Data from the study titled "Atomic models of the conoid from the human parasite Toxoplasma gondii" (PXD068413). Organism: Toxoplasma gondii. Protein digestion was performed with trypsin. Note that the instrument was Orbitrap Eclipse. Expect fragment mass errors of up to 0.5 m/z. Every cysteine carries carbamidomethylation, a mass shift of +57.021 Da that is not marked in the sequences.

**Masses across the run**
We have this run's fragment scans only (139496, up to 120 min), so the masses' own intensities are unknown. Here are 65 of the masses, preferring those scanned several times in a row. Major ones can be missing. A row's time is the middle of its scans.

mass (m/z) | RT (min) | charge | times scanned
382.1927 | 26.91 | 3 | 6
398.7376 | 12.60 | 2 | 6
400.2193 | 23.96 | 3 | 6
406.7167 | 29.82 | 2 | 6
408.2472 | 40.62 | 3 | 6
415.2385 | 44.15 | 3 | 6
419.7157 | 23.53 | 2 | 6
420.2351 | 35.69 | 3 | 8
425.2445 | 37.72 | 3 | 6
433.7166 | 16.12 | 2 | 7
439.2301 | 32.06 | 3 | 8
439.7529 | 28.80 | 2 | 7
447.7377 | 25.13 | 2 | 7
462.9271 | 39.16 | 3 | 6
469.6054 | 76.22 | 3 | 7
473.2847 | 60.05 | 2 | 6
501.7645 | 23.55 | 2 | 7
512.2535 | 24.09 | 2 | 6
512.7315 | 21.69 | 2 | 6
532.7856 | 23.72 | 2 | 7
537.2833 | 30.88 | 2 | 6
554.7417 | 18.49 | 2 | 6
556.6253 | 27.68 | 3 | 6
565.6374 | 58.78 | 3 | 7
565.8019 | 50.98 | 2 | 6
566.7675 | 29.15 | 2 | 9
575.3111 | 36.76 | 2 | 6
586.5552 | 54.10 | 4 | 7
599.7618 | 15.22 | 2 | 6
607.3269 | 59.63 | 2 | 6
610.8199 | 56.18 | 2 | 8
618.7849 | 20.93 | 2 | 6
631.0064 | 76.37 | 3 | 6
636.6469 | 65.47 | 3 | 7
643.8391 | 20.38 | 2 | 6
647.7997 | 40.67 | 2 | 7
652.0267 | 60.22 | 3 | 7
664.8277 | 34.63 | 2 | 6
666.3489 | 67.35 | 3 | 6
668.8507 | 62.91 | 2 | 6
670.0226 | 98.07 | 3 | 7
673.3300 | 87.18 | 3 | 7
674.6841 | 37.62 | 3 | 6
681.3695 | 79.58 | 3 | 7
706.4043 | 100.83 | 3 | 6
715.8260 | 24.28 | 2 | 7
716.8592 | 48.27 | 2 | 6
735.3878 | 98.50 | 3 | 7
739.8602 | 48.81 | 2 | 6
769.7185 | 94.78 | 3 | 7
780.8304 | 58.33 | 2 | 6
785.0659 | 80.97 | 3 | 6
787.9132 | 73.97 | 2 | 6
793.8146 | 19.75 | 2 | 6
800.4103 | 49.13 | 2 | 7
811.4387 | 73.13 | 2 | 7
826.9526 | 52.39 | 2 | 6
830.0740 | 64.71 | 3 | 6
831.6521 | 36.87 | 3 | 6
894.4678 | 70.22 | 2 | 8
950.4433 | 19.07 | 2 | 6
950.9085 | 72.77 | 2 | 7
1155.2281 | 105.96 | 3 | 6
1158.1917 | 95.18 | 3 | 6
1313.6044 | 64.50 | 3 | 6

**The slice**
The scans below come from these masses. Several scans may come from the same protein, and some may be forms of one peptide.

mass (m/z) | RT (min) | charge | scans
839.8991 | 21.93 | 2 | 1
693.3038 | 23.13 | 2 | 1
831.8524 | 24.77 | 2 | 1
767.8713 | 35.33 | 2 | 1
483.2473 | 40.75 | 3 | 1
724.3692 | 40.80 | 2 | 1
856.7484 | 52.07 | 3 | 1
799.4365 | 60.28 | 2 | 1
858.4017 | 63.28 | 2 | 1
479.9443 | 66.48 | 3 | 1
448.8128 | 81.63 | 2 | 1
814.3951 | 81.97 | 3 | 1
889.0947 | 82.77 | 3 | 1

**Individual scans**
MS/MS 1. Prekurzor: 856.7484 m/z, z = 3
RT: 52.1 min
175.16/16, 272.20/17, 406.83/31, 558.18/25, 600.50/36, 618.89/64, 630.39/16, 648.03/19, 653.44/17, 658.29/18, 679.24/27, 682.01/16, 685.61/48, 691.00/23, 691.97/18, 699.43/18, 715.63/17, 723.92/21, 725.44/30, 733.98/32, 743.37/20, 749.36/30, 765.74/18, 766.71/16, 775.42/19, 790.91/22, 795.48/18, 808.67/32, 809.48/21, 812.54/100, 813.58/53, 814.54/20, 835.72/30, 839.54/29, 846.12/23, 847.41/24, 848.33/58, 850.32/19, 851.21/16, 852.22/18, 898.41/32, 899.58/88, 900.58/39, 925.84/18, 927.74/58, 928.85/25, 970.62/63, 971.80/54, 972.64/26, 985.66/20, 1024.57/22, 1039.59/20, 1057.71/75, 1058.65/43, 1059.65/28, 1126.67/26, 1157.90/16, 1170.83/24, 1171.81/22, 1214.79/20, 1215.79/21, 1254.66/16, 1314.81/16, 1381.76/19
Ion assignments: y1 +R 175.16, y5 600.50, y6 +D 715.63, y7 +P 812.54, y7²⁺ 406.83, y8 +S 899.58, y9 +A 970.62, y10 +S 1057.71, y11 +L 1170.83, y13 +GS 1314.81, y13²⁺ 658.29, y21³⁺ 723.92, b11 1126.67, b12 +Q 1254.66, b17²⁺ 835.72, b19²⁺ +SP 927.74, y7-NH3 795.48, y10-H2O 1039.59, b12-H2O²⁺ 618.89, b14-H2O²⁺ 691.00, b16-H2O²⁺ 790.91, y7 13C 813.58, y8 13C 900.58, y10 13C 1058.65
Potential peptides:
1) ASQIHTGNDSDQGSLSASPDALQLR: 0.90
Protein: SWI2/SNF2-containing PHD finger protein (TGME49_236970, S8EW83)

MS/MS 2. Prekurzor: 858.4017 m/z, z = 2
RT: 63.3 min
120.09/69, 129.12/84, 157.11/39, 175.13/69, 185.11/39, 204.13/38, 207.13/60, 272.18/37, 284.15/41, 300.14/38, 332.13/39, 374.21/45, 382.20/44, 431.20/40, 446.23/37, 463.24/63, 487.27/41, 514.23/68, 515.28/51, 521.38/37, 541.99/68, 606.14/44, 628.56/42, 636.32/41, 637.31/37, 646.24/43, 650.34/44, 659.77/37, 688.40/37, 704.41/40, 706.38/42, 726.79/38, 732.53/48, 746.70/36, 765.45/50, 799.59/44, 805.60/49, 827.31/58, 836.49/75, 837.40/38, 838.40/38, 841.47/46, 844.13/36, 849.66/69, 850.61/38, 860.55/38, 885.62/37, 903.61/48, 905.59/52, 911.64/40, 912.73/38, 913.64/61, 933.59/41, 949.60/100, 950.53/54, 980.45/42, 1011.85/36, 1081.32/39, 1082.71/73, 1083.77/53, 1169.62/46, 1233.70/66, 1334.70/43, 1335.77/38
Ion assignments: y2 +GK 204.13, y4 +GL 374.21, y5 +M(ox) 521.38, y6 +E 650.34, y7 +D 765.45, y8 +A 836.49, y9 +L 949.60, y13 1233.70, y14 +T 1334.70, b3 +SFM(ox) 382.20, b7-H2O 636.32, a2 207.13, precursor-H2O²⁺ 849.66, Imm-F 120.09, y8 13C 837.40, y9 13C 950.53, y14 13C 1335.77
Potential peptides:
1) SFM(ox)TGGGILADEM(ox)GLGK: 0.99
Protein: SWI2/SNF2-containing PHD finger protein (TGME49_236970, S8EW83)

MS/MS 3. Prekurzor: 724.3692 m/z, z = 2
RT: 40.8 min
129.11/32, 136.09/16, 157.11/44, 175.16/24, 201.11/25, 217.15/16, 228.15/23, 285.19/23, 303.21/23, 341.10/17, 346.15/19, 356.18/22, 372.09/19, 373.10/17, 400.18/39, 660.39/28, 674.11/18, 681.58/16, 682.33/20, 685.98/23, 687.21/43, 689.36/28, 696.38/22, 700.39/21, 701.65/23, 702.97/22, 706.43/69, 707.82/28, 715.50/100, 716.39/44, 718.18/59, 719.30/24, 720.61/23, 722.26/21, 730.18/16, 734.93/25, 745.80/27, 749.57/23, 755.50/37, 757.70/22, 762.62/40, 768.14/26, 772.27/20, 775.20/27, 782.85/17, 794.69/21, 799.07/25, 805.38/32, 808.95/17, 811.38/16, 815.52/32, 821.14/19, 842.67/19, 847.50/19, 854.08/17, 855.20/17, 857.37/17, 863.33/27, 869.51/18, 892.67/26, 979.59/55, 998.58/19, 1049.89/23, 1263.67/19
Ion assignments: y1 +R 175.16, y2 +Q 303.21, b3 +RNE 400.18, b8 869.51, b9 +E 998.58, y1-H2O 157.11, y2-H2O 285.19, b7-H2O 722.26, a1 129.11, a3 372.09, precursor-H2O²⁺ 715.50
Potential peptides:
1) RNELGGIEEFQR: 0.90
Protein: SWI2/SNF2-containing PHD finger protein (TGME49_236970, S8EW83)

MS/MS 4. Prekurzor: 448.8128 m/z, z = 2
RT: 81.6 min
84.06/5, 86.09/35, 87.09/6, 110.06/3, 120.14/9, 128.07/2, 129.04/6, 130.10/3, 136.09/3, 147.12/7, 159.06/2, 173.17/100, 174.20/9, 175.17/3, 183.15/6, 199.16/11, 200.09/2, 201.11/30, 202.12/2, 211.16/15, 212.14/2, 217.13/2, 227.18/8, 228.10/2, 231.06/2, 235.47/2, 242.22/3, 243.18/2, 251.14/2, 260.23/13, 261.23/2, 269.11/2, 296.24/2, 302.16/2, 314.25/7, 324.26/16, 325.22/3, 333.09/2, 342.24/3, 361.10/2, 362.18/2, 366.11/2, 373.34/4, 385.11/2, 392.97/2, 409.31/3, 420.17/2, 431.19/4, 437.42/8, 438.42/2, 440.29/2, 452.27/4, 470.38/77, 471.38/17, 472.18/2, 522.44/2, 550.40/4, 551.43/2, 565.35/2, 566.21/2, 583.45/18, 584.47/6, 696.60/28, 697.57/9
Ion assignments: y1 +K 147.12, y2 +L 260.23, y3 +L 373.34, y4 +P 470.38, y5 +I 583.45, y6 +L 696.60, b2 +SL 201.11, b3 +L 314.25, y1-H2O 129.04, y2-H2O 242.22, b2-H2O 183.15, b4-H2O 409.31, a2 173.17, Imm-L/I 86.09, y4 13C 471.38, y5 13C 584.47, y6 13C 697.57
Potential peptides:
1) SLLIPLLK: 0.99
Protein: DEAD/DEAH box helicase domain-containing protein (TGME49_266110, S8F2D8)

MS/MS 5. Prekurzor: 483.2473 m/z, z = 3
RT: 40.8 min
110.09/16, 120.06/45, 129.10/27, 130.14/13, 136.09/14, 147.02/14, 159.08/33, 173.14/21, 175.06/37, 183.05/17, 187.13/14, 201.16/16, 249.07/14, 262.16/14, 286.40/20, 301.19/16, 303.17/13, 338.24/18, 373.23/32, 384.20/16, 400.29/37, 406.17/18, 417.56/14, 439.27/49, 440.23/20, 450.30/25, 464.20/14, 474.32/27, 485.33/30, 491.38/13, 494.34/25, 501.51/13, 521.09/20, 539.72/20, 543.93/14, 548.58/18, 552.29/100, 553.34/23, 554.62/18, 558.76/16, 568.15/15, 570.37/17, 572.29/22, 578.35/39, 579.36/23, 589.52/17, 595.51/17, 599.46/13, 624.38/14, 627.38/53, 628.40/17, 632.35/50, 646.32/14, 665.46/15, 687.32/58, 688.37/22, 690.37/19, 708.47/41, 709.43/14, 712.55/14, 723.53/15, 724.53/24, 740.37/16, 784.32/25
Same neutral mass as scan 3, in a different charge state and at about the same time. Shared peaks include scan 3's b3, y1 and y2.
Ion assignments: y1 +R 175.06, y2 +Q 303.17, y3 +F 450.30, y4 +E 579.36, y5 +E 708.47, y10²⁺ 589.52, y11²⁺ +N 646.32, b2²⁺ +RN 136.09, b3 +E 400.29, b5 +LG 570.37, b6 +G 627.38, b7 +I 740.37, y5-H2O 690.37, b5-H2O 552.29, Imm-F 120.06, b6 13C 628.40, y5 13C 709.43
Potential peptides:
1) RNELGGIEEFQR: 0.99
Protein: SWI2/SNF2-containing PHD finger protein (TGME49_236970, S8EW83)

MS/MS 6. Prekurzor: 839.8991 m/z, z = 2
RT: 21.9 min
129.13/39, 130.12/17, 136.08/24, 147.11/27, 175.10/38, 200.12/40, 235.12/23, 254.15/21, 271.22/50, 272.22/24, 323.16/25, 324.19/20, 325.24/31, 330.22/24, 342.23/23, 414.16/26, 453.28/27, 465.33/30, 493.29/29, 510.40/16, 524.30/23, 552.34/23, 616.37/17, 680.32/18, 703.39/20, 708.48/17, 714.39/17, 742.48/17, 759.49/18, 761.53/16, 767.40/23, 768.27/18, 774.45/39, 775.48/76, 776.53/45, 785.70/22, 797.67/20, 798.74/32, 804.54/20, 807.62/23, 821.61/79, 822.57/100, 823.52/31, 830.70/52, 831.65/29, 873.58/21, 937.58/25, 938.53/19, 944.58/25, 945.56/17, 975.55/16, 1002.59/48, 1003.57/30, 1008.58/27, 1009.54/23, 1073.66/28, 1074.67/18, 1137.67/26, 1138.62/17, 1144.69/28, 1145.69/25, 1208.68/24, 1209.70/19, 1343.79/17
Ion assignments: y1 +R 175.10, y6 680.32, y7 +S 767.40, y9 +VA 937.58, y10 +A 1008.58, y11 +E 1137.67, y12 +A 1208.68, y16²⁺ 775.48, b2 +QA 200.12, b3 +A 271.22, b4 +A 342.23, b4-NH3 325.24, b5-NH3 453.28, b6-NH3 524.30, b9-H2O 822.57, b3-NH3 or y2-H2O 254.15, precursor-H2O²⁺ 830.70, b9-H2O 13C 823.52, y9 13C 938.53, y11 13C 1138.62, y12 13C 1209.70
Potential peptides:
1) QAAAQAEAVASSSSM(ox)PR selected as M+1: 0.99
Protein: SWI2/SNF2-containing PHD finger protein (TGME49_236970, S8EW83)

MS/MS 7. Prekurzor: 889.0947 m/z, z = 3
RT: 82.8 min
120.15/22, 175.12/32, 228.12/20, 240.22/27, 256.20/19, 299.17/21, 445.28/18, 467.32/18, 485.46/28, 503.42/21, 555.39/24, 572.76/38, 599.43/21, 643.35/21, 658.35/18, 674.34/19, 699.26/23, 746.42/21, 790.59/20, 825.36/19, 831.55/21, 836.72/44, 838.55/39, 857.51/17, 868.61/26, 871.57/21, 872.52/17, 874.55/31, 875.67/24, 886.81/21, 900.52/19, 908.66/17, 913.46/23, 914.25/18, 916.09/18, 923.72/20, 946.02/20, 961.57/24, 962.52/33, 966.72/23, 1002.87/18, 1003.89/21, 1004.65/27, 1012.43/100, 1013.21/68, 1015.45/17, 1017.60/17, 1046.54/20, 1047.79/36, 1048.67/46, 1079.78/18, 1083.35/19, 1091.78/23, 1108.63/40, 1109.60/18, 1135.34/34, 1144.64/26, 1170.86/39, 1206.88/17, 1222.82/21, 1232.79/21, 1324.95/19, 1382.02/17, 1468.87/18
Ion assignments: y1 +R 175.12, y5 599.43, y6 +F 746.42, y7 +Q 874.55, y8 +S 961.57, y9 +F 1108.63, y12 +SCL 1468.87, y18²⁺ 1012.43, y19²⁺ +A 1047.79, y24³⁺ 836.72, b3 +ASP 256.20, b8 643.35, y7-NH3 857.51, y15-H2O²⁺ 868.61, b6-H2O 467.32, a3 228.12, b6 or b12²⁺ 485.46, Imm-F 120.15, y9 13C 1109.60
Potential peptides:
1) ASPAASSAPTAGLDSCLFSQFSSLHR: 0.90
Protein: DEAD/DEAH box helicase domain-containing protein (TGME49_266110, S8F2D8)

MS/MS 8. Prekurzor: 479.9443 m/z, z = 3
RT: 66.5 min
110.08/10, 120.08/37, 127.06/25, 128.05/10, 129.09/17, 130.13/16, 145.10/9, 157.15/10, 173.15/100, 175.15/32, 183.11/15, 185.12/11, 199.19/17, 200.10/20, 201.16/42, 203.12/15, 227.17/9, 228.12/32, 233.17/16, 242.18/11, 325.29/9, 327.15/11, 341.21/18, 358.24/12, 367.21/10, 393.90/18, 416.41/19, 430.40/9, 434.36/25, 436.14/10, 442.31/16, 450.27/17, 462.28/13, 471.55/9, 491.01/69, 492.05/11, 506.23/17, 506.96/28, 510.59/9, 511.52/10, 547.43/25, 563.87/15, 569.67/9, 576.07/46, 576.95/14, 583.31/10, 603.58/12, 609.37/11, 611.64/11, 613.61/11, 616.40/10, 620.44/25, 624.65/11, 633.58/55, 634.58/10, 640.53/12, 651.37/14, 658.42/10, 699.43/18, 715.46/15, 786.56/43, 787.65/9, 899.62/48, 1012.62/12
Ion assignments: y1 +R 175.15, y3 +VR 430.40, y5 +LP 640.53, y7²⁺ +QV 434.36, y8²⁺ +L 491.01, y9²⁺ +L 547.43, y10²⁺ +G 576.07, y11²⁺ +D 633.58, b2 +GD 173.15, b7 699.43, b4-H2O 327.15, a2 145.10
Potential peptides:
1) GDDGLLQVLPVRR: 0.99
Protein: DEAD/DEAH box helicase domain-containing protein (TGME49_266110, S8F2D8)

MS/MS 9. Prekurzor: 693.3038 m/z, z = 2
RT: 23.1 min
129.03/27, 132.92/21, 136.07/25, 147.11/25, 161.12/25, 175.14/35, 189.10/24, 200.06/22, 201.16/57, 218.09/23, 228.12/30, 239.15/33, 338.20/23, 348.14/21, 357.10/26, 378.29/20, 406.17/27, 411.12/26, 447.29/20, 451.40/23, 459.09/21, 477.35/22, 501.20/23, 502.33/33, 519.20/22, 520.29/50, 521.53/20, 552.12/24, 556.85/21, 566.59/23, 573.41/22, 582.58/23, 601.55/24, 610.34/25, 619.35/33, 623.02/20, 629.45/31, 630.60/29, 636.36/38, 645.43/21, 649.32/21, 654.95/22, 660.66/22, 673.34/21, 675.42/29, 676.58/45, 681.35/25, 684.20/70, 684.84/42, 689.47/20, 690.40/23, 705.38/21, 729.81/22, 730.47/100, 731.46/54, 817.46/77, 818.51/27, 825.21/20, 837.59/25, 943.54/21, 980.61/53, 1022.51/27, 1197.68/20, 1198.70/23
Ion assignments: y1 +K 147.11, y3 +NS 348.14, y5 +GD 520.29, y7 +PL 730.47, y8 +S 817.46, y9 +Y 980.61, y11 +GC 1197.68, b2 +TS 189.10, b4 +GC 406.17, b3-H2O 228.12, a2 161.12, a3 218.09, a4 378.29, precursor-H2O²⁺ 684.20, Imm-Y 136.07, y7 13C 731.46, y8 13C 818.51
Potential peptides:
1) TSGCYSPLGDNSK: 0.99
Protein: SWI2/SNF2-containing PHD finger protein (TGME49_236970, S8EW83)

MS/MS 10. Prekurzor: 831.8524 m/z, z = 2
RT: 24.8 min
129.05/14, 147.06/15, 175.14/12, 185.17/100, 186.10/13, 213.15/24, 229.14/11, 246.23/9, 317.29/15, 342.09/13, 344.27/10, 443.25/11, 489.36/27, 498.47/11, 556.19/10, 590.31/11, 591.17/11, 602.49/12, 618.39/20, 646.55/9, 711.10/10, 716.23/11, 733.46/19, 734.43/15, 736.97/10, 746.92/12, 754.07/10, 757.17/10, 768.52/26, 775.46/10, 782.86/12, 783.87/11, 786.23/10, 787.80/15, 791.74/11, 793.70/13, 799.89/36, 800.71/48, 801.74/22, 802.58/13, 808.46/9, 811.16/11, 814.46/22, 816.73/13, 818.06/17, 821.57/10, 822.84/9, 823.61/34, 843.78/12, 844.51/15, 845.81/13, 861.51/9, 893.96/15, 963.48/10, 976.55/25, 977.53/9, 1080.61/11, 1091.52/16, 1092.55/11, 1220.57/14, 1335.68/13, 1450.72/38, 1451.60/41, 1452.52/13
Ion assignments: y1 +K 147.06, y2 +V 246.23, y3 +A 317.29, y5 +GD 489.36, y6 +E 618.39, y7 +D 733.46, y8 +Q 861.51, y9 +D 976.55, y10 +D 1091.52, y11 +E 1220.57, y12 +D 1335.68, y13 +D 1450.72, b2 +VI 213.15, b4 +DD 443.25, a2 185.17, precursor-H2O²⁺ 822.84, y9 13C 977.53, y10 13C 1092.55, y13 13C 1451.60
Potential peptides:
1) VIDDEDDQDEGDAVK: 0.99
Protein: SWI2/SNF2-containing PHD finger protein (TGME49_236970, S8EW83)

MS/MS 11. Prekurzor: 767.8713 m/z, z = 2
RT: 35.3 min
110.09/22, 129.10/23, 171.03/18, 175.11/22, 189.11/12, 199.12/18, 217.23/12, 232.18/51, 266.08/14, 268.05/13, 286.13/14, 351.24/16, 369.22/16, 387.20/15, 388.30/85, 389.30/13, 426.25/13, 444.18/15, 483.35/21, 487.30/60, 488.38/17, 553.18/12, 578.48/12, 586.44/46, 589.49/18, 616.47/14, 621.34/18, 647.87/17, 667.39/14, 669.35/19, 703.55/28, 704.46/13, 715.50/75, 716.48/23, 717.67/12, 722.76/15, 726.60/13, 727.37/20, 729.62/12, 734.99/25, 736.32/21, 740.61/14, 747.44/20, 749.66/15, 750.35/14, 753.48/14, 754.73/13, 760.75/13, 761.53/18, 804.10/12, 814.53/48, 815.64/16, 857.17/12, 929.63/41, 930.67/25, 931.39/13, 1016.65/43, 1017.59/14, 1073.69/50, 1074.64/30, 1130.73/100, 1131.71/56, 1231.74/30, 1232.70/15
Ion assignments: y1 +R 175.11, y2 +G 232.18, y4 +GV 388.30, y5 +V 487.30, y6 +V 586.44, y7 +E 715.50, y8 +V 814.53, y9 +D 929.63, y10 +S 1016.65, y11 +G 1073.69, y12 +G 1130.73, y13 +T 1231.74, y13²⁺ 616.47, y15²⁺ +SS 703.55, b2 +ES 217.23, b2-H2O 199.12, b3-H2O 286.13, b4-H2O 387.20, b5-H2O 444.18, b10-H2O 931.39, a2 189.11, y4 13C 389.30, y5 13C 488.38, y7 13C 716.48, y8 13C 815.64, y9 13C 930.67, y10 13C 1017.59, y11 13C 1074.64, y12 13C 1131.71, y13 13C 1232.70
Potential peptides:
1) ESSTGGSDVEVVGVGR: 0.99
Protein: SWI2/SNF2-containing PHD finger protein (TGME49_236970, S8EW83)

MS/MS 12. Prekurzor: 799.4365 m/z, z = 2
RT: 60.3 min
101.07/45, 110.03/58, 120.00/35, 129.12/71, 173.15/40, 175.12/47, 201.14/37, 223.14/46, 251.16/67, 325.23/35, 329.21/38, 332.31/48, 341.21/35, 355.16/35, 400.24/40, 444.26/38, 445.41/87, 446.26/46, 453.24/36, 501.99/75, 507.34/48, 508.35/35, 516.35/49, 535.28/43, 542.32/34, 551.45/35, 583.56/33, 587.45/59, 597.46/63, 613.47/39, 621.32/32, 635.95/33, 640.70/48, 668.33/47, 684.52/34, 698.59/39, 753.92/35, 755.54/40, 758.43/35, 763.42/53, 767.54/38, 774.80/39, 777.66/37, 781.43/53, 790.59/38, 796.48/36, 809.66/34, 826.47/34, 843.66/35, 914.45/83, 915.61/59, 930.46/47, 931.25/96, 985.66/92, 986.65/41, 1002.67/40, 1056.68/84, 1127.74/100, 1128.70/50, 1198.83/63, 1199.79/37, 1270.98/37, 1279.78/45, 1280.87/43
Ion assignments: y3 +NAK 332.31, y4 +L 445.41, y5 +A 516.35, y6 +A 587.45, y8 +QQ 843.66, y10 +AA 985.66, y11 +A 1056.68, y12 +A 1127.74, y13 +A 1198.83, b2 +SL 201.14, b3 +Q 329.21, b4 +A 400.24, b6 +AA 542.32, b7 +A 613.47, b8 +A 684.52, b9 +A 755.54, a2 173.15, precursor-H2O²⁺ 790.59, y10 13C 986.65, y12 13C 1128.70, y13 13C 1199.79
Potential peptides:
1) SLQAAAAAAQQAALNAK: 0.99
Protein: SWI2/SNF2-containing PHD finger protein (TGME49_236970, S8EW83)

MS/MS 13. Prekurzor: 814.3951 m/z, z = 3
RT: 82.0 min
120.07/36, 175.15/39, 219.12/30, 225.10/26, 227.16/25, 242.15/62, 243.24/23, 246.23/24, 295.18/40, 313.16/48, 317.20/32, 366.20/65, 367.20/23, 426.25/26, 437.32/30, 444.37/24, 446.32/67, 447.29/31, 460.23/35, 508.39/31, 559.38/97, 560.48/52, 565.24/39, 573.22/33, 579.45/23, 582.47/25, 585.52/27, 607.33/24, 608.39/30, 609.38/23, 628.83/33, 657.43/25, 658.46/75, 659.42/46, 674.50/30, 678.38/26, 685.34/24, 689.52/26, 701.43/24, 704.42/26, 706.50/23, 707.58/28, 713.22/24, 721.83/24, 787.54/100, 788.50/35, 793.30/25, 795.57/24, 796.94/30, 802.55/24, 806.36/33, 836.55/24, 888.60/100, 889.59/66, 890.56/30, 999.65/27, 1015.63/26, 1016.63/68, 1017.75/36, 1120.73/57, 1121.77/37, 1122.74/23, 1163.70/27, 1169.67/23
Ion assignments: y1 +R 175.15, y2 +A 246.23, y3 +A 317.20, y4 +E 446.32, y5 +I 559.38, y6 +V 658.46, y7 +E 787.54, y8 +T 888.60, y9 +Q 1016.63, y10 +M(ox) 1163.70, y10²⁺ 582.47, b2 +LQ 242.15, b3 +A 313.16, b4 +F 460.23, b5 +F 607.33, b6 +V 706.50, b12²⁺ 713.22, y9-NH3 999.65, b2-NH3 225.10, b6-NH3 689.52, b12-H2O²⁺ 704.42, a5 579.45, a6 678.38, Imm-F 120.07, y7 13C 788.50, y8 13C 889.59, y9 13C 1017.75
Potential peptides:
1) LQAFFVEENAEM(ox)QTEVIEAAR: 0.99
Protein: SWI2/SNF2-containing PHD finger protein (TGME49_236970, S8EW83)

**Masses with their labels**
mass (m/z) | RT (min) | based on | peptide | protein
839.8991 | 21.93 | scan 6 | QAAAQAEAVASSSSM(ox)PR selected as M+1 | SWI2/SNF2-containing PHD finger protein (S8EW83)
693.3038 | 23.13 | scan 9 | TSGCYSPLGDNSK | SWI2/SNF2-containing PHD finger protein (S8EW83)
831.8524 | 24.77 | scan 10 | VIDDEDDQDEGDAVK | SWI2/SNF2-containing PHD finger protein (S8EW83)
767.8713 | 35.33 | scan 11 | ESSTGGSDVEVVGVGR | SWI2/SNF2-containing PHD finger protein (S8EW83)
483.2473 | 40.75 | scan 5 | RNELGGIEEFQR | SWI2/SNF2-containing PHD finger protein (S8EW83)
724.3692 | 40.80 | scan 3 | RNELGGIEEFQR | SWI2/SNF2-containing PHD finger protein (S8EW83)
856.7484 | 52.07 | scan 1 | ASQIHTGNDSDQGSLSASPDALQLR | SWI2/SNF2-containing PHD finger protein (S8EW83)
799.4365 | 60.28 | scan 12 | SLQAAAAAAQQAALNAK | SWI2/SNF2-containing PHD finger protein (S8EW83)
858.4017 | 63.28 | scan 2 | SFM(ox)TGGGILADEM(ox)GLGK | SWI2/SNF2-containing PHD finger protein (S8EW83)
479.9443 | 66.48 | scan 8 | GDDGLLQVLPVRR | DEAD/DEAH box helicase domain-containing protein (S8F2D8)
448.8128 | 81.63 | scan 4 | SLLIPLLK | DEAD/DEAH box helicase domain-containing protein (S8F2D8)
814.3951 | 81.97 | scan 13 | LQAFFVEENAEM(ox)QTEVIEAAR | SWI2/SNF2-containing PHD finger protein (S8EW83)
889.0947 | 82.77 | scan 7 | ASPAASSAPTAGLDSCLFSQFSSLHR | DEAD/DEAH box helicase domain-containing protein (S8F2D8)

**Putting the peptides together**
- Scans 1, 2, 3, 5, 6, 9, 10, 11, 12 and 13: 9 peptides of SWI2/SNF2-containing PHD finger protein (TGME49_236970, S8EW83). These scans cover residues 50-66, 453-469, 774-794, 872-883, 986-1000, 1890-1906, 1971-2008 and 2305-2320 of its 2556 residues.
- Scans 4, 7 and 8: 3 peptides of DEAD/DEAH box helicase domain-containing protein (TGME49_266110, S8F2D8). These scans cover residues 241-274 and 806-818 of its 867 residues.